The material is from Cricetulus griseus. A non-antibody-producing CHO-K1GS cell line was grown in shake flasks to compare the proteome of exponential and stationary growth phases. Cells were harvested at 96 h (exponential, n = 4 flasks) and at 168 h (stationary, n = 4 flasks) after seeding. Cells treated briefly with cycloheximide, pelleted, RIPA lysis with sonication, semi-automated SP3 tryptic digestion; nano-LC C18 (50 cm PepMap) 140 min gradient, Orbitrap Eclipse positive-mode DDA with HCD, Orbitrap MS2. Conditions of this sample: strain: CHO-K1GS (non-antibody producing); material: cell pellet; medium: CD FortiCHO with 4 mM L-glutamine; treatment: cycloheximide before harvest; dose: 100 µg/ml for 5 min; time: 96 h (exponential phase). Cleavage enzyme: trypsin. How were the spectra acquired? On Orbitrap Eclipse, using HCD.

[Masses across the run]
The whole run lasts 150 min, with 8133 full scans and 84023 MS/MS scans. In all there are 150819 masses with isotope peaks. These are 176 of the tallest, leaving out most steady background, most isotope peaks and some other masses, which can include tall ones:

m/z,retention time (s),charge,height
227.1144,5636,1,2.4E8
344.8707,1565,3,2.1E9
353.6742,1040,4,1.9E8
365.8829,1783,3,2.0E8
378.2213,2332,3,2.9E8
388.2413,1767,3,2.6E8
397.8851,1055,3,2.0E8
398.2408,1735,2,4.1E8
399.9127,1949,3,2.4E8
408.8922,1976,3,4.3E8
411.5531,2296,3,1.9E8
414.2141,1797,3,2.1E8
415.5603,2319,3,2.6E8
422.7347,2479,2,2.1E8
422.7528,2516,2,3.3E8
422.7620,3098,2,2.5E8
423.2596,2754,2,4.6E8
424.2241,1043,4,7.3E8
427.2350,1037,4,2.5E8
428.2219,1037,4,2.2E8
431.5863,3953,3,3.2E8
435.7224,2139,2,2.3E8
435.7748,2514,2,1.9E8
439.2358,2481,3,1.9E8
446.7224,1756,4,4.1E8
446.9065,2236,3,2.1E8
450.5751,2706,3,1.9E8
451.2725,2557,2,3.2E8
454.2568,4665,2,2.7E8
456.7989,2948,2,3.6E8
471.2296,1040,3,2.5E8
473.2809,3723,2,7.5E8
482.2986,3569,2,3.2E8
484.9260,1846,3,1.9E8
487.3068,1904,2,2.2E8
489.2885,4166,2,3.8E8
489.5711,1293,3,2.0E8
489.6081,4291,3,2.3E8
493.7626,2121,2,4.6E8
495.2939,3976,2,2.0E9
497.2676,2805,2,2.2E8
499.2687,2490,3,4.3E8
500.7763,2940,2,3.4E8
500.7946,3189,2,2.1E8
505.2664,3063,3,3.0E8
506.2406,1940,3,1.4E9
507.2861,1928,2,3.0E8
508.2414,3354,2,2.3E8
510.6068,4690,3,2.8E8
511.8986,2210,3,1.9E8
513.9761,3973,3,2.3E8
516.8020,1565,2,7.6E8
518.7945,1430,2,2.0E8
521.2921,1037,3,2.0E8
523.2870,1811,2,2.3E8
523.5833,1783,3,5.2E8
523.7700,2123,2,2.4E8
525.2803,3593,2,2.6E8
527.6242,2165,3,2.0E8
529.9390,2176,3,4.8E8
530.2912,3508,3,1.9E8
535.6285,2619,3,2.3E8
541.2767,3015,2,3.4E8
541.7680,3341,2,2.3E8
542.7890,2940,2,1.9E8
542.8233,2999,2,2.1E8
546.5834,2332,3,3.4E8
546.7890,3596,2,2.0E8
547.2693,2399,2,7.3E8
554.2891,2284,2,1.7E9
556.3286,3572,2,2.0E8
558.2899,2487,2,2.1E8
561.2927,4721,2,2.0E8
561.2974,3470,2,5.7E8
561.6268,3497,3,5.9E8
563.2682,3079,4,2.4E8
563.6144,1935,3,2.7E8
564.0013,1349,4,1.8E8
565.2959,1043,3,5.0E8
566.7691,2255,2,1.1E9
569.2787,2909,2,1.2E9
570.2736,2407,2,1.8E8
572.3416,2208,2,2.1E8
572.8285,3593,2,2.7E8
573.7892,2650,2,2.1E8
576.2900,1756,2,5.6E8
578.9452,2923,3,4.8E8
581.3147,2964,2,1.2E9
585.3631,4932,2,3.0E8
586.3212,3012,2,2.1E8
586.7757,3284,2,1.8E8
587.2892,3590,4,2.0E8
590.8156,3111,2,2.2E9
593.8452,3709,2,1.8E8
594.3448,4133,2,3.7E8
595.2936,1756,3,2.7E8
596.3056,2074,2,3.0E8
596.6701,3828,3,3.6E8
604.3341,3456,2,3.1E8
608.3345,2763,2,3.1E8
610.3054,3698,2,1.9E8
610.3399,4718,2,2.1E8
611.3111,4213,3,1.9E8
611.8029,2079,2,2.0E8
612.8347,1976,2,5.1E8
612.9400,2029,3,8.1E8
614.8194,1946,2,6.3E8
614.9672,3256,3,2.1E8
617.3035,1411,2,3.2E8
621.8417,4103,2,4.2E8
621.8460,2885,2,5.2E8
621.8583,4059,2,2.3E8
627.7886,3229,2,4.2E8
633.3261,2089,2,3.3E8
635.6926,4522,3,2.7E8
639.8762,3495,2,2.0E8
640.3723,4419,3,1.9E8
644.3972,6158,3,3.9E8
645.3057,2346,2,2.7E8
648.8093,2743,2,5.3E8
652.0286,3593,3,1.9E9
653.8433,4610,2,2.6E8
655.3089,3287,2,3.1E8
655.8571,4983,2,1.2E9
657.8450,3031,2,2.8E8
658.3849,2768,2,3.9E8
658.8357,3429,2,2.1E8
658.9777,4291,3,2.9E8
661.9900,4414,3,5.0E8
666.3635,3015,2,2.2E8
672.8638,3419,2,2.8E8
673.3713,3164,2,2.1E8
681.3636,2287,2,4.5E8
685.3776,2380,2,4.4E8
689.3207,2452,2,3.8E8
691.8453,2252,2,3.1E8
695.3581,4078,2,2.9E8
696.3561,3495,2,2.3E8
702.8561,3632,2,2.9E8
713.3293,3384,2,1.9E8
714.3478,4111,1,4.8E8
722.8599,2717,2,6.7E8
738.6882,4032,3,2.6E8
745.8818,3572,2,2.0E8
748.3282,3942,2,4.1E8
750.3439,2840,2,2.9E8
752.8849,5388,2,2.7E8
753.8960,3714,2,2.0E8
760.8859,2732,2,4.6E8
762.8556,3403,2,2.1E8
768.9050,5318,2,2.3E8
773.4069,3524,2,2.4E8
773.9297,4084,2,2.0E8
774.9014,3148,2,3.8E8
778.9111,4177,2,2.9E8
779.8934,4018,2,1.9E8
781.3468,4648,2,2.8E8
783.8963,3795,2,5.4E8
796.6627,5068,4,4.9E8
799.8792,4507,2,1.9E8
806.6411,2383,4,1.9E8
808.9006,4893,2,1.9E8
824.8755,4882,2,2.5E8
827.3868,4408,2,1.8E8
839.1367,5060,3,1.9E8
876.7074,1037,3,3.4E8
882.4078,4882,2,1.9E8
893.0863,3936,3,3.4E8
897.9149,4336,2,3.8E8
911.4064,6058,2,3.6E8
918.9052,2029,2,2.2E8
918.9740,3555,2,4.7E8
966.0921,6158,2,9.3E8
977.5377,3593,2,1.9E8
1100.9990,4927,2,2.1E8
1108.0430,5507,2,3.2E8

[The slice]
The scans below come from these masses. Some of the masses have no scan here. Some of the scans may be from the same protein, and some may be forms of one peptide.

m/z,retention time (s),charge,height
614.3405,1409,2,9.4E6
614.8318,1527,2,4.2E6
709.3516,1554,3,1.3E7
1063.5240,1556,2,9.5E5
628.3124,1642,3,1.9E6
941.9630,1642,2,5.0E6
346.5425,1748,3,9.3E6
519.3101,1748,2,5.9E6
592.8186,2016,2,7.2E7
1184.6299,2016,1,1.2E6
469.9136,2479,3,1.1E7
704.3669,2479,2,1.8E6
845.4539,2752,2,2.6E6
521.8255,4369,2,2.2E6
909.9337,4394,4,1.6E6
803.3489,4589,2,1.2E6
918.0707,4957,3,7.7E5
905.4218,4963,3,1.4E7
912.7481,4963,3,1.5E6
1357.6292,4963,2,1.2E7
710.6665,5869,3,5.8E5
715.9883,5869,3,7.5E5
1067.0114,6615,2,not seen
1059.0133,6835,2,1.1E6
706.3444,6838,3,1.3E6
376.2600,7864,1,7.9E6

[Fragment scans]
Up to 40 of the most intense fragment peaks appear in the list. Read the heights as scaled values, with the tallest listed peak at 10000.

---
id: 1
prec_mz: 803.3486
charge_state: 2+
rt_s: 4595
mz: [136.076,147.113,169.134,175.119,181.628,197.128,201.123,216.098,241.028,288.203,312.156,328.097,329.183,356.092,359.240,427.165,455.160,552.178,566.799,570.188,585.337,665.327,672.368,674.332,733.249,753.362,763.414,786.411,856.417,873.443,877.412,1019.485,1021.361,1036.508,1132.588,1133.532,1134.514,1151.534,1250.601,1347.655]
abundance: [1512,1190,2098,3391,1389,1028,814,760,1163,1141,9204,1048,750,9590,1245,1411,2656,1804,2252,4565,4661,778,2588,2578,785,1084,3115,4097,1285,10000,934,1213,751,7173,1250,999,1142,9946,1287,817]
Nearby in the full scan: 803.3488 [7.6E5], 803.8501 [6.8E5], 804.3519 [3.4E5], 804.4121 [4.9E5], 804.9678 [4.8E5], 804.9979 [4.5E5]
Fragment ions:
- 175.119: y1
- 288.203: y2
- 359.240: y3
- 585.337: y5
- 672.368: y6
- 786.411: y7
- 873.443: y8
- 1036.508: y9
- 1151.534: y10
- 1250.601: y11
- 1347.655: y12
- 674.332: y12(2+)
- 356.092: b3
- 455.160: b4
- 570.188: b5
- 733.249: b6
- 1021.361: b9
- 856.417: y8-NH3
- 1019.485: y9-NH3
- 1133.532: y10-H2O
- 1134.514: y10-NH3
- 665.327: y12-H2O(2+)
- 241.028: b2-H2O
- 552.178: b5-H2O
- 328.097: a3
- 427.165: a4
- 169.134: int PV-CO
- 197.128: int PV
- 312.156: int DPV
- 136.076: imm. Y
Suggested sequence: C(+39.99)DPVDYSNSPEALR
Posterior probability: 0.75
Protein: Elongation of very long chain fatty acids protein 1 (Elovl1, G3HFH1), if the peptide is right

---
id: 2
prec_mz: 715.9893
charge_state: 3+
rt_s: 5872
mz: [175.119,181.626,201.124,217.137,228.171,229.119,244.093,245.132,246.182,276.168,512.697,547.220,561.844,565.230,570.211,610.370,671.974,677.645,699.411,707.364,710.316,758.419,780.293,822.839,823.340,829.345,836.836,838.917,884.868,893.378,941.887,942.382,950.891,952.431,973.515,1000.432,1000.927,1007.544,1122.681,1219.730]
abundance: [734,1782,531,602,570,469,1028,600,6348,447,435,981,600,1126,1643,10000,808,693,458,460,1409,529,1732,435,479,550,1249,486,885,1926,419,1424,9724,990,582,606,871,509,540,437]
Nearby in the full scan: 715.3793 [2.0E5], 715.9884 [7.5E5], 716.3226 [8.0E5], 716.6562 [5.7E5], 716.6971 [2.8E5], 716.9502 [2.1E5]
Fragment ions:
- 246.182: y2
- 1007.544: y8
- 677.645: y16(3+)
- 244.093: b2
- 228.171: y2-H2O
- 710.316: precursor-NH3(3+)
Suggested sequence: DQMQQQLNDYEQLLDVK, carrying a calcium ion in place of two protons (+37.947 Da) at an undetermined site
Posterior probability: 0.40
Protein: Lamin-B1 (Lmnb1, A0A8C2QNY5), if the peptide is right

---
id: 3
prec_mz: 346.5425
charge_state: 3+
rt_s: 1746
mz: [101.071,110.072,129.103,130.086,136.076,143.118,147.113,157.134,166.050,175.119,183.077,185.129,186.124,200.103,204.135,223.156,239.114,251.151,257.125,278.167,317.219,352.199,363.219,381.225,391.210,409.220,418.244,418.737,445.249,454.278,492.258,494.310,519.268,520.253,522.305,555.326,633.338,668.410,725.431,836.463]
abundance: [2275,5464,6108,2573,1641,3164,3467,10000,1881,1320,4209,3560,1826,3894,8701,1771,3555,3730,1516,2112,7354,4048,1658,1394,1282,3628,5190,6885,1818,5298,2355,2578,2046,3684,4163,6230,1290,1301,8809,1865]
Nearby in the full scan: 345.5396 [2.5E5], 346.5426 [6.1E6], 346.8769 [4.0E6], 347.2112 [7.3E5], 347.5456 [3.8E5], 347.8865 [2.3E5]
Fragment ions:
- 147.113: y1
- 204.135: y2
- 317.219: y3
- 454.278: y4
- 555.326: y5
- 278.167: y5(2+)
- 668.410: y6
- 725.431: y7
- 363.219: y7(2+)
- 185.129: b2
- 129.103: y1-H2O
- 130.086: y1-NH3
- 186.124: y2-H2O
- 836.463: y8-NH3
- 418.244: y8-H2O(2+)
- 418.737: y8-NH3(2+)
- 352.199: b4-H2O
- 157.134: a2
- 200.103: int AQ
- 223.156: int HL-CO
- 239.114: int TH
- 251.151: int HL
- 257.125: int AQG
- 409.220: int GLTH
- 101.071: imm. Q
- 110.072: imm. H
Suggested sequence: LAQGLTHLGK
Posterior probability: 0.99
Protein: 26S proteasome non-ATPase regulatory subunit 2 (Psmd2, A0A061IBI6)

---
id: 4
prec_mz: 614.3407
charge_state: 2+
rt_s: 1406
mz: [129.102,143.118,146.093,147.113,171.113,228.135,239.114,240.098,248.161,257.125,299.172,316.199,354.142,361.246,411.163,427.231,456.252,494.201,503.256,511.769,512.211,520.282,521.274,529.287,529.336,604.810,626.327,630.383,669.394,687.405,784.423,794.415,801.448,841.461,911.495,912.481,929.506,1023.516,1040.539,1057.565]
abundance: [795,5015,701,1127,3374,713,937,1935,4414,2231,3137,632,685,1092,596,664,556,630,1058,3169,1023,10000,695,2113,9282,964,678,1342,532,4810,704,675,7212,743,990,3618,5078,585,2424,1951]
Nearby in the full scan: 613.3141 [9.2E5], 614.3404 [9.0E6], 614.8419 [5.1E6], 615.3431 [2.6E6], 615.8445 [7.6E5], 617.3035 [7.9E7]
Fragment ions:
- 147.113: y1
- 248.161: y2
- 361.246: y3
- 529.336: y5
- 630.383: y6
- 687.405: y7
- 801.448: y8
- 929.506: y9
- 1057.565: y10
- 529.287: y10(2+)
- 171.113: b2
- 299.172: b3
- 427.231: b4
- 129.102: y1-H2O
- 669.394: y7-H2O
- 784.423: y8-NH3
- 911.495: y9-H2O
- 912.481: y9-NH3
- 456.252: y9-H2O(2+)
- 1040.539: y10-NH3
- 520.282: y10-H2O(2+)
- 143.118: a2
- 228.135: int VQ
- 257.125: int QQ
Suggested sequence: AVQQNGTPAITK
Posterior probability: 0.99
Protein: Elongation of very long chain fatty acids protein 1 (Elovl1, G3HFH1)

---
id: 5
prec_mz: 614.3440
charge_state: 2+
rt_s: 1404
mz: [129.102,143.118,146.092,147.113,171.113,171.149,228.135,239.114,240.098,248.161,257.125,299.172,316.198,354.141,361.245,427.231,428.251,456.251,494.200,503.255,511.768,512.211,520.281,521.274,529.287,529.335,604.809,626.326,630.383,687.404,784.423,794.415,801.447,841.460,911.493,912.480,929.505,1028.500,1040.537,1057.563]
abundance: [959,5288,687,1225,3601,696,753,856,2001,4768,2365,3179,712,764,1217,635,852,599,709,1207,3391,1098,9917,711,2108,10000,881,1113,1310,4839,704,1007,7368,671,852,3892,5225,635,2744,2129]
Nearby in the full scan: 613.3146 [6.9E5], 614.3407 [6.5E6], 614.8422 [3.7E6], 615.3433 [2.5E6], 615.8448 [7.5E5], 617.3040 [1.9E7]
The same precursor as scan 4 and at about the same time. The peaks in common include that scan's y3, y5, y6, y7, y8, y9, y10 and y10(2+).
Fragment ions:
- 147.113: y1
- 248.161: y2
- 361.245: y3
- 529.335: y5
- 630.383: y6
- 687.404: y7
- 801.447: y8
- 929.505: y9
- 1057.563: y10
- 529.287: y10(2+)
- 171.113: b2
- 299.172: b3
- 427.231: b4
- 129.102: y1-H2O
- 784.423: y8-NH3
- 911.493: y9-H2O
- 912.480: y9-NH3
- 456.251: y9-H2O(2+)
- 1040.537: y10-NH3
- 520.281: y10-H2O(2+)
- 143.118: a2
- 228.135: int VQ
- 257.125: int QQ
Suggested sequence: AVQQNGTPAITK
Posterior probability: 0.90
Protein: Elongation of very long chain fatty acids protein 1 (Elovl1, G3HFH1)

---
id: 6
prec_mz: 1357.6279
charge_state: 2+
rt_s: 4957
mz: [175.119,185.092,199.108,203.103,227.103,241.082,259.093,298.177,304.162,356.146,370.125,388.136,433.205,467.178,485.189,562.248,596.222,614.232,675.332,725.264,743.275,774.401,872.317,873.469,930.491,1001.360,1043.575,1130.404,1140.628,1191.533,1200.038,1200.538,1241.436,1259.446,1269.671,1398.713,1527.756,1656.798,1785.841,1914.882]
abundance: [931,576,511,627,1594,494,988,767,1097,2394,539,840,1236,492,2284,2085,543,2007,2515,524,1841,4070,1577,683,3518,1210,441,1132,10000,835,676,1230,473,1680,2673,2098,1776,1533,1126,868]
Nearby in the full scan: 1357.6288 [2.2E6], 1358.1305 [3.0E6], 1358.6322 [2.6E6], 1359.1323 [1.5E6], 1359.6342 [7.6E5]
Fragment ions:
- 175.119: y1
- 304.162: y2
- 433.205: y3
- 562.248: y4
- 675.332: y5
- 774.401: y6
- 873.469: y7
- 930.491: y8
- 1043.575: y9
- 1140.628: y10
- 1269.671: y11
- 1398.713: y12
- 1527.756: y13
- 1656.798: y14
- 1785.841: y15
- 1914.882: y16
- 1200.038: y20(2+)
- 203.103: b2
- 1191.533: y20-NH3(2+)
- 185.092: b2-H2O
- 298.177: b3-H2O
- 199.108: int PE-CO
- 227.103: int PE
- 241.082: int EE-H2O
- 259.093: int EE
- 356.146: int PEE
- 370.125: int EEE-H2O
- 388.136: int EEE
- 485.189: int PEEE
- 614.232: int PEEEE
- 743.275: int PEEEEE
- 1200.538: y20(2+) M+1
Suggested sequence: TTIPEEEEEEEEEPIGVVIEEER
Posterior probability: 0.99
Protein: Lamin-B1 (Lmnb1, A0A8C2QNY5)

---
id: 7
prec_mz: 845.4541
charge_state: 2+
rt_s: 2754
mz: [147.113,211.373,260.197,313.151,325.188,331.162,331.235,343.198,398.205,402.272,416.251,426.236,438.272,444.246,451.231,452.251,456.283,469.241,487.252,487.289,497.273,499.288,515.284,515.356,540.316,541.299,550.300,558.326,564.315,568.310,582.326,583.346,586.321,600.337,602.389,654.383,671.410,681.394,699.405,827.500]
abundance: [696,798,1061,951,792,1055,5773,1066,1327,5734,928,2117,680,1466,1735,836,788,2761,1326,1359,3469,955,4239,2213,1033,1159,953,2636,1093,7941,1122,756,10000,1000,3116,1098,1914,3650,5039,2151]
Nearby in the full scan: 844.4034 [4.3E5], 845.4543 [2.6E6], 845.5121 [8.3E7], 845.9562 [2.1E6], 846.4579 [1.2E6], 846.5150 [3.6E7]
Fragment ions:
- 147.113: y1
Suggested sequence: FKAEHDQLLLNYAK
Posterior probability: 0.60
Protein: Lamin-B1 (Lmnb1, A0A8C2QNY5), if the peptide is right

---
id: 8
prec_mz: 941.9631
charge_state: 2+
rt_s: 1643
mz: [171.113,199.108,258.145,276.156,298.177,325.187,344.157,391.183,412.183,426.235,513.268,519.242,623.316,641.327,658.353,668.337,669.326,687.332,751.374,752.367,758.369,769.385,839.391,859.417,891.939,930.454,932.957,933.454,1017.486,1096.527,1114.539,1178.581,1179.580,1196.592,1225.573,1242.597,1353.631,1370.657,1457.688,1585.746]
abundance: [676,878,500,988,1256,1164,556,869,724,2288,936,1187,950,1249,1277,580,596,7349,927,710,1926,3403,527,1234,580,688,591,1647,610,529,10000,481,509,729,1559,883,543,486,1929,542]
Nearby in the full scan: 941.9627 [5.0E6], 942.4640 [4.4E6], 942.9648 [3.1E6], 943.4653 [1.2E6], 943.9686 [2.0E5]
Fragment ions:
- 276.156: y2
- 391.183: y3
- 519.242: y5
- 687.332: y7
- 758.369: y8
- 859.417: y9
- 930.454: y10
- 1017.486: y11
- 1114.539: y12
- 1242.597: y13
- 1370.657: y14
- 1457.688: y15
- 1585.746: y16
- 199.108: b2
- 298.177: b3
- 426.235: b4
- 513.268: b5
- 641.327: b6
- 769.385: b7
- 1196.592: b12
- 258.145: y2-H2O
- 669.326: y7-H2O
- 1096.527: y12-H2O
- 1225.573: y13-NH3
- 1353.631: y14-NH3
- 623.316: b6-H2O
- 751.374: b7-H2O
- 1178.581: b12-H2O
- 171.113: a2
- 932.957: precursor-H2O(2+)
- 933.454: precursor-NH3(2+)
- 325.187: int PVQ
- 344.157: int QSQ
- 412.183: int PAGAD
- 668.337: int PVQSQQ
- 1179.580: b12-H2O M+1
Suggested sequence: TPVQSQQPSATAPAGADEK
Posterior probability: 0.99
Protein: 26S proteasome non-ATPase regulatory subunit 2 (Psmd2, A0A061IBI6)

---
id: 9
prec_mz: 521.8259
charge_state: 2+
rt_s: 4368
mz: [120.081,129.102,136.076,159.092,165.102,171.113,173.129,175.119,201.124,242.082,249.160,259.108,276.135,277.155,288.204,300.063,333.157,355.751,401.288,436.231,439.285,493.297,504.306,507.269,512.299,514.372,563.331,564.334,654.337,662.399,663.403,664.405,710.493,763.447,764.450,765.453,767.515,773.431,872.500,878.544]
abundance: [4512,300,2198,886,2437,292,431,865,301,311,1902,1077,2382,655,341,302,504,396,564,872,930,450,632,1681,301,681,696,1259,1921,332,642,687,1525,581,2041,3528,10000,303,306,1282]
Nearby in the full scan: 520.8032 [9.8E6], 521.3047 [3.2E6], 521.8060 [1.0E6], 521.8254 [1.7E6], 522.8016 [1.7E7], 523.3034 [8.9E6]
Fragment ions:
- 175.119: y1
- 288.204: y2
- 401.288: y3
- 514.372: y4
- 710.493: y6
- 355.751: y6(2+)
- 767.515: y7
- 276.135: b2
- 333.157: b3
- 878.544: y8-NH3
- 259.108: b2-NH3
- 120.081: imm. F
Suggested sequence: FQGPVLLIR
Posterior probability: 0.99
Protein: Phosphatidylserine lipase ABHD16A (Abhd16a, A0A9J7J8F5)

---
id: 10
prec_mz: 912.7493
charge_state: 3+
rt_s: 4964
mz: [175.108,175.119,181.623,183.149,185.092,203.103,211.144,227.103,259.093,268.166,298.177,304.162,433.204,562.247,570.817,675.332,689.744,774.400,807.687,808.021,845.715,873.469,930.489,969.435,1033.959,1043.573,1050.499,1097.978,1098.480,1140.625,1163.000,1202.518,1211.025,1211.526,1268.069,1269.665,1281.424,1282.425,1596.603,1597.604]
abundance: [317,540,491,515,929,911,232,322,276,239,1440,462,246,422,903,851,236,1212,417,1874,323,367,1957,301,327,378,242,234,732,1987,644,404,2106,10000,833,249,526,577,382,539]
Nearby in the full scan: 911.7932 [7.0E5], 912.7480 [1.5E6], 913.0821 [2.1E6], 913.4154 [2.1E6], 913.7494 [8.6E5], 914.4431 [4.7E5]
Compared with scan 6, this peptide measures about 21.98 Da heavier. Shared peaks include scan 6's y4, y5, y6, y7, y8, y9, y10 and y11. Moved by the same mass, divided by the ion's charge: that scan's y20(2+) to 1211.025.
Fragment ions:
- 175.119: y1
- 304.162: y2
- 433.204: y3
- 562.247: y4
- 675.332: y5
- 774.400: y6
- 873.469: y7
- 930.489: y8
- 1043.573: y9
- 1140.625: y10
- 570.817: y10(2+)
- 1269.665: y11
- 1097.978: y18(2+)
- 1211.025: y20(2+)
- 807.687: y20(3+)
- 203.103: b2
- 1596.603: b13
- 1202.518: y20-NH3(2+)
- 185.092: b2-H2O
- 298.177: b3-H2O
- 175.108: a2
- 183.149: int IP-CO
- 211.144: int IP
- 227.103: int PE
- 259.093: int EE
- 268.166: int PIG
- 1597.604: b13 M+1
Suggested sequence: TTIPEEEEEEEEEPIGVVIEEER with a sodium ion in place of a proton (+21.982 Da); the site is not settled
Posterior probability: 0.90
Protein: Lamin-B1 (Lmnb1, A0A8C2QNY5)

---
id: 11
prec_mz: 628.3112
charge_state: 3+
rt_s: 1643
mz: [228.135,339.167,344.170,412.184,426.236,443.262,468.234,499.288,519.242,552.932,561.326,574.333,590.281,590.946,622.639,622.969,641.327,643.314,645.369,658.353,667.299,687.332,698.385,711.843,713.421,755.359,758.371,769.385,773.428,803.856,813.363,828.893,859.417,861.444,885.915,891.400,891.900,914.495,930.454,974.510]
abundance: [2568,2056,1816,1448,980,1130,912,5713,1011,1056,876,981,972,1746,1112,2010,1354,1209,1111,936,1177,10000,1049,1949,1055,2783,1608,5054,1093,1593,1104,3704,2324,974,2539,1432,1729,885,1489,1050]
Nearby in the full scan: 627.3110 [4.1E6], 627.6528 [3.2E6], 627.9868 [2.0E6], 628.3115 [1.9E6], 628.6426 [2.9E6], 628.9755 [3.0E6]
Same neutral mass as scan 8, in a different charge state and at about the same time. Shared peaks include scan 8's b4, b6, b7, y5, y7, y8, y9 and y10.
Fragment ions:
- 519.242: y5
- 590.281: y6
- 687.332: y7
- 344.170: y7(2+)
- 758.371: y8
- 859.417: y9
- 930.454: y10
- 426.236: b4
- 641.327: b6
- 769.385: b7
- 622.639: precursor-NH3(3+)
- 412.184: int PAGAD
- 622.969: precursor-NH3(3+) M+1
Suggested sequence: TPVQSQQPSATAPAGADEK
Posterior probability: 0.99
Protein: 26S proteasome non-ATPase regulatory subunit 2 (Psmd2, A0A061IBI6)

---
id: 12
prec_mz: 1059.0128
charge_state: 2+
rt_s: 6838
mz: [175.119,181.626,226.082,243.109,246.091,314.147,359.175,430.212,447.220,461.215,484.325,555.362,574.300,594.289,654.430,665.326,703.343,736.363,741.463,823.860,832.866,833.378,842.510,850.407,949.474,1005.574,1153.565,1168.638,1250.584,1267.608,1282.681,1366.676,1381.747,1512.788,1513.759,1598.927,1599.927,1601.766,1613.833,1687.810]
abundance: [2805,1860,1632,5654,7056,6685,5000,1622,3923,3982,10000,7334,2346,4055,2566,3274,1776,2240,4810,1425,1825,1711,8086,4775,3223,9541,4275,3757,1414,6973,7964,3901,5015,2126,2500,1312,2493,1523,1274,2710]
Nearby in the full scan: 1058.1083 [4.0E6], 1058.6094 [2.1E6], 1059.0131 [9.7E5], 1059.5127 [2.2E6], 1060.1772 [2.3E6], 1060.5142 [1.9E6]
Fragment ions:
- 447.220: y4
- 594.289: y5
- 665.326: y6
- 736.363: y7
- 949.474: y9
- 1153.565: y11
- 1366.676: y13
- 1687.810: y16
- 246.091: b2
- 359.175: b3
- 430.212: b4
- 850.407: b8
- 1267.608: b12
- 1250.584: b12-NH3
Suggested sequence: MNLASSFVNGFVNAAFGQDK
Posterior probability: 0.99
Protein: 26S proteasome non-ATPase regulatory subunit 2 (Psmd2, A0A061IBI6)
Probable second peptide in the scan: NQAFIEMNTEEAANTMVNYYTSVAPVLR/3 at m/z 1059.51, with y1 175.119, b2 243.109, b3 314.147, b4 461.215, y4 484.325, y5 555.362, b5 574.300, y6 654.430, b6 703.343, y7 741.463, y8 842.510, y9 1005.574, y10 1168.638, y11 1282.681, y12 1381.747, y13 1512.788, y14 1613.833

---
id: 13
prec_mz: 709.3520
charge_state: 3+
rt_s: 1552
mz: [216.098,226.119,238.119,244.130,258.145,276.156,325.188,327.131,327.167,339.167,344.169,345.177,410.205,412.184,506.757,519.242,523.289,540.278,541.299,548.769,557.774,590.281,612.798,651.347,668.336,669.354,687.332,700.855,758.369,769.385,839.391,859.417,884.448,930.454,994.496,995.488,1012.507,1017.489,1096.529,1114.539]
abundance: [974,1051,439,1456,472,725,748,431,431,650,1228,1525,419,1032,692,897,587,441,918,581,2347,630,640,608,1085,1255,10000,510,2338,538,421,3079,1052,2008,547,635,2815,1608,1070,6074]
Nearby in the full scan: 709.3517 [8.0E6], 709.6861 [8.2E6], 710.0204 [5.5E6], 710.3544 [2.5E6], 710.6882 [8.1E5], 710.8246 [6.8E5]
Compared with scan 11, this peptide measures about 243.12 Da heavier. Shared peaks include that scan's y5, y6, y7, y7(2+), y8, y9 and y10. Shifted by that mass: scan 11's b4 to 669.354 (b6 here), b6 to 884.448 (b8 here), b7 to 1012.507 (b9 here).
Fragment ions:
- 276.156: y2
- 519.242: y5
- 590.281: y6
- 687.332: y7
- 344.169: y7(2+)
- 758.369: y8
- 859.417: y9
- 930.454: y10
- 1017.489: y11
- 1114.539: y12
- 557.774: y12(2+)
- 244.130: b2
- 345.177: b3
- 541.299: b5
- 669.354: b6
- 884.448: b8
- 1012.507: b9
- 506.757: b9(2+)
- 258.145: y2-H2O
- 1096.529: y12-H2O
- 548.769: y12-H2O(2+)
- 612.798: y13-H2O(2+)
- 226.119: b2-H2O
- 327.167: b3-H2O
- 523.289: b5-H2O
- 651.347: b6-H2O
- 994.496: b9-H2O
- 995.488: b9-NH3
- 216.098: int QS
- 325.188: int PVQ
- 412.184: int PAGAD
- 540.278: int PVQSQ
- 668.336: int PVQSQQ
Suggested sequence: DKTPVQSQQPSATAPAGADEK
Posterior probability: 0.99
Protein: 26S proteasome non-ATPase regulatory subunit 2 (Psmd2, A0A061IBI6)

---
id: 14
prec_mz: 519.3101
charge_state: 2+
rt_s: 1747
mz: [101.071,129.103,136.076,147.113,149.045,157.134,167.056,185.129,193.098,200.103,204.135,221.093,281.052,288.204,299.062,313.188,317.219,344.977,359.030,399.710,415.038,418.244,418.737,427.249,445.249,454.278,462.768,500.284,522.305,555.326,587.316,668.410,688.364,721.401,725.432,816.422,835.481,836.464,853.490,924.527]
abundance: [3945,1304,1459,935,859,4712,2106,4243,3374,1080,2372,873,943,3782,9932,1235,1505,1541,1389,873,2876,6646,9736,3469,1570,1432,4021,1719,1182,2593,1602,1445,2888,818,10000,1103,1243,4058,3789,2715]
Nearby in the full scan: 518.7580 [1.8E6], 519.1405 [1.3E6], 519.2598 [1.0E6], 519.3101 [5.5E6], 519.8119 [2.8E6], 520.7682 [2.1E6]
Same neutral mass as scan 3, in a different charge state and at about the same time. Recurring here: scan 3's b2, y1, y2, y3, y4, y5, y6 and y7.
Fragment ions:
- 147.113: y1
- 204.135: y2
- 317.219: y3
- 454.278: y4
- 555.326: y5
- 668.410: y6
- 725.432: y7
- 853.490: y8
- 427.249: y8(2+)
- 924.527: y9
- 462.768: y9(2+)
- 185.129: b2
- 313.188: b3
- 721.401: b7
- 129.103: y1-H2O
- 835.481: y8-H2O
- 836.464: y8-NH3
- 418.244: y8-H2O(2+)
- 418.737: y8-NH3(2+)
- 157.134: a2
- 200.103: int AQ
- 101.071: imm. Q
Suggested sequence: LAQGLTHLGK
Posterior probability: 0.99
Protein: 26S proteasome non-ATPase regulatory subunit 2 (Psmd2, A0A061IBI6)

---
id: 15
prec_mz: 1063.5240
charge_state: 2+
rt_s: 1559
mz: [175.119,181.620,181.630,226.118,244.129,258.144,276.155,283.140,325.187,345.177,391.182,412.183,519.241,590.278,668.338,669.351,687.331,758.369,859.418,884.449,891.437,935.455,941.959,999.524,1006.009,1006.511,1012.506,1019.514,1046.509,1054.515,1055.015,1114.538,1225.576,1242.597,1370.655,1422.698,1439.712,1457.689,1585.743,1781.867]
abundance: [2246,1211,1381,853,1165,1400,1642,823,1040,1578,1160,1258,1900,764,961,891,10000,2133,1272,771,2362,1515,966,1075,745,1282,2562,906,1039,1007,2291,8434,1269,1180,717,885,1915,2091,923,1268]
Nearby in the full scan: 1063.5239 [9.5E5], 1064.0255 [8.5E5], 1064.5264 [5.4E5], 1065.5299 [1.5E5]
Same neutral mass as scan 13, in a different charge state and at about the same time. Recurring here: scan 13's b9, y2, y5, y6, y7, y8, y9 and y12.
Fragment ions:
- 276.155: y2
- 391.182: y3
- 519.241: y5
- 590.278: y6
- 687.331: y7
- 758.369: y8
- 859.418: y9
- 1114.538: y12
- 1242.597: y13
- 1370.655: y14
- 1457.689: y15
- 1585.743: y16
- 1781.867: y18
- 891.437: y18(2+)
- 941.959: y19(2+)
- 1006.009: y20(2+)
- 244.129: b2
- 345.177: b3
- 669.351: b6
- 884.449: b8
- 1012.506: b9
- 1439.712: b14
- 258.144: y2-H2O
- 1225.576: y13-NH3
- 226.118: b2-H2O
- 1422.698: b14-NH3
- 1054.515: precursor-H2O(2+)
- 1055.015: precursor-NH3(2+)
- 325.187: int PVQ
- 412.183: int PAGAD
- 668.338: int PVQSQQ
- 1006.511: y20(2+) M+1
Suggested sequence: DKTPVQSQQPSATAPAGADEK
Posterior probability: 0.99
Protein: 26S proteasome non-ATPase regulatory subunit 2 (Psmd2, A0A061IBI6)

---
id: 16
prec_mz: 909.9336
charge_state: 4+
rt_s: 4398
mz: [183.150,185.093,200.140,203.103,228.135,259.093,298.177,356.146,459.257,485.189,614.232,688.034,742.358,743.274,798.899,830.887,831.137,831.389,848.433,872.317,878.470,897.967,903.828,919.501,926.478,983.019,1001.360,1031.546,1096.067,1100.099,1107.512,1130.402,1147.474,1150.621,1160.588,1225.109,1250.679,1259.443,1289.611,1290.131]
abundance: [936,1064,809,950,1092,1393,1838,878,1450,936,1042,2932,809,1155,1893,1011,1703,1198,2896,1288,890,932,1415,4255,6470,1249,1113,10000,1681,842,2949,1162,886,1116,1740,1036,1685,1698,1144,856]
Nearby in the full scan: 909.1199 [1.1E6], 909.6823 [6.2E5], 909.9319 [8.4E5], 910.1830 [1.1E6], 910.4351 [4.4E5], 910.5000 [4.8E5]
Fragment ions:
- 742.358: y12(2+)
- 798.899: y13(2+)
- 848.433: y14(2+)
- 897.967: y15(2+)
- 926.478: y16(2+)
- 983.019: y17(2+)
- 1031.546: y18(2+)
- 688.034: y18(3+)
- 1096.067: y19(2+)
- 1160.588: y20(2+)
- 1225.109: y21(2+)
- 1107.512: y28(3+)
- 830.887: y28(4+)
- 203.103: b2
- 185.093: b2-H2O
- 298.177: b3-H2O
- 259.093: int EE
- 356.146: int PEE
- 485.189: int PEEE
- 614.232: int PEEEE
- 743.274: int PEEEEE
- 831.137: y28(4+) M+1
- 831.389: y28(4+) M+2
Suggested sequence: TTIPEEEEEEEEEPIGVVIEEERFHQQGAPR as its M+1 isotope
Posterior probability: 0.90
Protein: Lamin-B1 (Lmnb1, A0A8C2QNY5)

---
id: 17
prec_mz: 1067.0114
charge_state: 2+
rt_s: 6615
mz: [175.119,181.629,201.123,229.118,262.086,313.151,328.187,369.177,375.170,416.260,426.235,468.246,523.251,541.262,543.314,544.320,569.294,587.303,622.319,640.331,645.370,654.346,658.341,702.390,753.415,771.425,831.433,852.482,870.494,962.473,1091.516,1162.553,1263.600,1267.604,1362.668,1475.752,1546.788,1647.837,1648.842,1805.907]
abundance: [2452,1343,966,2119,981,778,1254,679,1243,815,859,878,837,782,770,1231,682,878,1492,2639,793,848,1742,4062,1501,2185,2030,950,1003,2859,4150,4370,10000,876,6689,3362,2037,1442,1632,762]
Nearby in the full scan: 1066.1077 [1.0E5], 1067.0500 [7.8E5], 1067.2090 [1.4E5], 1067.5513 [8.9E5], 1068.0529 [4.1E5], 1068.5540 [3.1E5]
Fragment ions:
- 1267.604: y12
- 262.086: b2
- 375.170: b3
Suggested sequence: M(+15.99)NLASSFVNGFVNAAFGQDK
Posterior probability: 0.60
Protein: 26S proteasome non-ATPase regulatory subunit 2 (Psmd2, A0A061IBI6), if the peptide is right
Probable second peptide in the scan: DLVSATALVTAEMEGTQQLR/2 at m/z 1067.05, with y1 175.119, b2 229.118, b3 328.187, y3 416.260, y4 544.320, b6 587.303, y5 645.370, b7 658.341, y6 702.390, b8 771.425, y7 831.433, b9 870.494, y8 962.473, y9 1091.516, y10 1162.553, y11 1263.600, y12 1362.668, y13 1475.752, y14 1546.788, y15 1647.837, y17 1805.907

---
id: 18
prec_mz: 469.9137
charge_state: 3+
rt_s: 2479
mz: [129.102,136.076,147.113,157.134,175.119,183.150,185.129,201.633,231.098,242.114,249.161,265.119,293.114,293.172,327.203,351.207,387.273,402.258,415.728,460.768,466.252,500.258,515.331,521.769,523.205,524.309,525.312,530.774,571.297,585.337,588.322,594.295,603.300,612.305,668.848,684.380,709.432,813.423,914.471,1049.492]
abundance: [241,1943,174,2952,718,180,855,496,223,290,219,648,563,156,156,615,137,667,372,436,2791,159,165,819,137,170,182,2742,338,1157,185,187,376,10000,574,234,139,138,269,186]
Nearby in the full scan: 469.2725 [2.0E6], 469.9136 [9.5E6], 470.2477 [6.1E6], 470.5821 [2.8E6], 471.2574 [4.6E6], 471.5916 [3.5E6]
Fragment ions:
- 175.119: y1
- 402.258: y3
- 201.633: y3(2+)
- 588.322: y5
- 351.207: y6(2+)
- 415.728: y7(2+)
- 466.252: y8(2+)
- 530.774: y9(2+)
- 612.305: y10(2+)
- 668.848: y11(2+)
- 185.129: b2
- 500.258: y4-NH3
- 571.297: y5-NH3
- 684.380: y6-NH3
- 813.423: y7-NH3
- 914.471: y8-NH3
- 521.769: y9-H2O(2+)
- 603.300: y10-H2O(2+)
- 157.134: a2
- 231.098: int ET
- 265.119: int YE-CO
- 293.114: int YE
- 523.205: int YETE
- 136.076: imm. Y
Suggested sequence: ALYETELADARR
Posterior probability: 0.99
Protein: Lamin-B1 (Lmnb1, A0A8C2QNY5)

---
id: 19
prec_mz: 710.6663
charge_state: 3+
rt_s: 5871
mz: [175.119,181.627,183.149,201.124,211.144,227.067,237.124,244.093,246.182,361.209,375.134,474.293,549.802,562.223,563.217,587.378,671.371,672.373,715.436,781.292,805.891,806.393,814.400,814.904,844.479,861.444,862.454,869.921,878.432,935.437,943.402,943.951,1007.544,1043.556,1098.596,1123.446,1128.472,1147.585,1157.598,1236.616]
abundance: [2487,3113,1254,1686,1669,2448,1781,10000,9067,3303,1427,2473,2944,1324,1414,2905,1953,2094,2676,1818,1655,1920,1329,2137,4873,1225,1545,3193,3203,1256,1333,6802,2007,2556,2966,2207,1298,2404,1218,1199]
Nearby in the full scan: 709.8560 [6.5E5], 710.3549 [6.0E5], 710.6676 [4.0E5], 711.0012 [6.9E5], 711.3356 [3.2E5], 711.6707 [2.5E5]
Fragment ions: nothing assigned
Suggested sequence: unassigned

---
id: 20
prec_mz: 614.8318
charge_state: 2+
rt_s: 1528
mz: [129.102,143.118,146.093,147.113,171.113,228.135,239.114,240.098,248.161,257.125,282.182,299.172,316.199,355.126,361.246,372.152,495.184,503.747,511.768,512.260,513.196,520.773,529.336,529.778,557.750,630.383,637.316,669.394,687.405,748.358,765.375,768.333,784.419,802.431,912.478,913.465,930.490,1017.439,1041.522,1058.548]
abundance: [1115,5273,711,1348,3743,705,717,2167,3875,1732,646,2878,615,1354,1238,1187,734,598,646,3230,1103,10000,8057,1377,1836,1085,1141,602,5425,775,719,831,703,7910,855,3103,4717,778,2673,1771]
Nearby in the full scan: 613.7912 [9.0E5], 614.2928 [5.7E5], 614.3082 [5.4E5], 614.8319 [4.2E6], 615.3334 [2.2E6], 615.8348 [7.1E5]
Against scan 5, this peptide measures about 0.98 Da heavier. The peaks in common include scan 5's b2, b3, y1, y2, y3, y5, y6 and y7. Shifted by that mass, divided by the ion's charge: that scan's y8 to 802.431, y9 to 930.490, y10 to 1058.548, y10(2+) to 529.778.
Fragment ions:
- 147.113: y1
- 248.161: y2
- 361.246: y3
- 529.336: y5
- 630.383: y6
- 687.405: y7
- 802.431: y8
- 930.490: y9
- 1058.548: y10
- 529.778: y10(2+)
- 171.113: b2
- 299.172: b3
- 129.102: y1-H2O
- 669.394: y7-H2O
- 784.419: y8-H2O
- 912.478: y9-H2O
- 913.465: y9-NH3
- 1041.522: y10-NH3
- 520.773: y10-H2O(2+)
- 143.118: a2
- 228.135: int VQ
- 257.125: int QQ
- 282.182: int PAI
- 372.152: int QQN(+0.98)
Suggested sequence: AVQQN(+0.98)GTPAITK
Posterior probability: 0.99
Protein: Elongation of very long chain fatty acids protein 1 (Elovl1, G3HFH1)

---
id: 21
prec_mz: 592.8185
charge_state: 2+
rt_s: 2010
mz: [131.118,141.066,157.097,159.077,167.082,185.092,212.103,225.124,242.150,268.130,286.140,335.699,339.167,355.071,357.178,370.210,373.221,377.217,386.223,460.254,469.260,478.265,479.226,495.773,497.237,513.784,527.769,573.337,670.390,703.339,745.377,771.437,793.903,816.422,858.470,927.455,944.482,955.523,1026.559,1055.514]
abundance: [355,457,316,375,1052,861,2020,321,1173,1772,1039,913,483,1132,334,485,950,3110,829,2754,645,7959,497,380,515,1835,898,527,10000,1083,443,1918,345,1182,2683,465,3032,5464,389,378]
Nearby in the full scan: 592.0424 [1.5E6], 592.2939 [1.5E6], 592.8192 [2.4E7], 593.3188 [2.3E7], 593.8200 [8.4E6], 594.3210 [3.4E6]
Fragment ions:
- 373.221: y3
- 460.254: y4
- 573.337: y5
- 670.390: y6
- 335.699: y6(2+)
- 771.437: y7
- 386.223: y7(2+)
- 858.470: y8
- 955.523: y9
- 478.265: y9(2+)
- 1026.559: y10
- 513.784: y10(2+)
- 159.077: b2
- 377.217: y7-H2O(2+)
- 469.260: y9-H2O(2+)
- 141.066: b2-H2O
- 212.103: b3-H2O
- 497.237: b6-H2O
- 157.097: int PS-CO
- 167.082: int PS-H2O
- 185.092: int PS
- 268.130: int PST-H2O
- 286.140: int PST
- 357.178: int APST
Suggested sequence: ASAPSTPLSPTR
Posterior probability: 0.99
Protein: Lamin-B1 (Lmnb1, A0A8C2QNY5)

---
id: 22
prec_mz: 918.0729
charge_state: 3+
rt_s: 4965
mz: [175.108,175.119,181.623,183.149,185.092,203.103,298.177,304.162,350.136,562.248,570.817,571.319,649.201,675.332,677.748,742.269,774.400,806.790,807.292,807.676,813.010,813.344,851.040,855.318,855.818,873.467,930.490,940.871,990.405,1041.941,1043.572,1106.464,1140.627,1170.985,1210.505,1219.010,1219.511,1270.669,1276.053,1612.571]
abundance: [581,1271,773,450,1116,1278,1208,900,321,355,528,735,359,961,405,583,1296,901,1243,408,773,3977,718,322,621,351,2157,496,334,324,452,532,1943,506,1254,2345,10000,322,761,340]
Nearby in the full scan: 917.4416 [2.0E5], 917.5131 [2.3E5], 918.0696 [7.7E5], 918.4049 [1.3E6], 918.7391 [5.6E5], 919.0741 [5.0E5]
Relative to scan 6, the neutral mass is about 37.96 Da heavier. Recurring here: that scan's y2, y4, y5, y6, y7, y8, y9 and y10. Shifted by that mass, divided by the ion's charge: scan 6's y20(2+) to 1219.010.
Fragment ions:
- 175.119: y1
- 304.162: y2
- 562.248: y4
- 675.332: y5
- 774.400: y6
- 873.467: y7
- 930.490: y8
- 1043.572: y9
- 1140.627: y10
- 570.817: y10(2+)
- 1219.010: y20(2+)
- 813.010: y20(3+)
- 203.103: b2
- 1612.571: b13
- 1210.505: y20-NH3(2+)
- 185.092: b2-H2O
- 298.177: b3-H2O
- 175.108: a2
- 571.319: y10(2+) M+1
Suggested sequence: TTIPEEEEEEEEEPIGVVIEEER and a potassium ion in place of a proton (+37.956 Da), position not fixed by the fragments
Posterior probability: 0.90
Protein: Lamin-B1 (Lmnb1, A0A8C2QNY5)

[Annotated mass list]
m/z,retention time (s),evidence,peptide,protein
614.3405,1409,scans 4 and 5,AVQQNGTPAITK,Elovl1
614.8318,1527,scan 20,AVQQN(+0.98)GTPAITK,Elovl1
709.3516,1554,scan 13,DKTPVQSQQPSATAPAGADEK,Psmd2
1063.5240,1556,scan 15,DKTPVQSQQPSATAPAGADEK,Psmd2
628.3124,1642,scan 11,TPVQSQQPSATAPAGADEK,Psmd2
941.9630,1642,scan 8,TPVQSQQPSATAPAGADEK,Psmd2
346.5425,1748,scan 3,LAQGLTHLGK,Psmd2
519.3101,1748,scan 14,LAQGLTHLGK,Psmd2
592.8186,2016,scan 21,ASAPSTPLSPTR,Lmnb1
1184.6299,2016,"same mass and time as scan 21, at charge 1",ASAPSTPLSPTR,Lmnb1
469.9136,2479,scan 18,ALYETELADARR,Lmnb1
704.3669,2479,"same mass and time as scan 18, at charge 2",ALYETELADARR,Lmnb1
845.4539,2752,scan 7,FKAEHDQLLLNYAK (uncertain),"Lmnb1, if the peptide is right"
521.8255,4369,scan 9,FQGPVLLIR,Abhd16a
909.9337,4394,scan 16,TTIPEEEEEEEEEPIGVVIEEERFHQQGAPR as its M+1 isotope,Lmnb1
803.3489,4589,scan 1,C(+39.99)DPVDYSNSPEALR (uncertain),"Elovl1, if the peptide is right"
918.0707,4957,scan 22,TTIPEEEEEEEEEPIGVVIEEER + a potassium ion in place of a proton (+37.956 Da) (site open),Lmnb1
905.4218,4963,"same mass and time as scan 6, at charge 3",TTIPEEEEEEEEEPIGVVIEEER,Lmnb1
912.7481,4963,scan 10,TTIPEEEEEEEEEPIGVVIEEER + a sodium ion in place of a proton (+21.982 Da) (site open),Lmnb1
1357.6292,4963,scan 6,TTIPEEEEEEEEEPIGVVIEEER,Lmnb1
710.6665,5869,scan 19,unknown,-
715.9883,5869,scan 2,"DQMQQQLNDYEQLLDVK, carrying a calcium ion in place of two protons (+37.947 Da) at an undetermined site (only a guess)","Lmnb1, if the peptide is right"
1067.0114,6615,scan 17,M(+15.99)NLASSFVNGFVNAAFGQDK (uncertain),"Psmd2, if the peptide is right"
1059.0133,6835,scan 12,MNLASSFVNGFVNAAFGQDK,Psmd2
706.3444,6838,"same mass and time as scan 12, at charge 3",MNLASSFVNGFVNAAFGQDK,Psmd2
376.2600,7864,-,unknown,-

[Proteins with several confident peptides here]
- Scans 3, 8, 11, 12, 13, 14 and 15: 4 peptides of 26S proteasome non-ATPase regulatory subunit 2 (Psmd2, A0A061IBI6). These scans cover residues 7-27, 370-389 and 764-773 of its 908 residues. Scan 17 may belong here too.
- Scans 6, 10, 16, 18, 21 and 22: 4 peptides of Lamin-B1 (Lmnb1, A0A8C2QNY5). These scans cover residues 15-26, 80-91 and 548-578 of its 587 residues. Scans 2 and 7 may belong here too.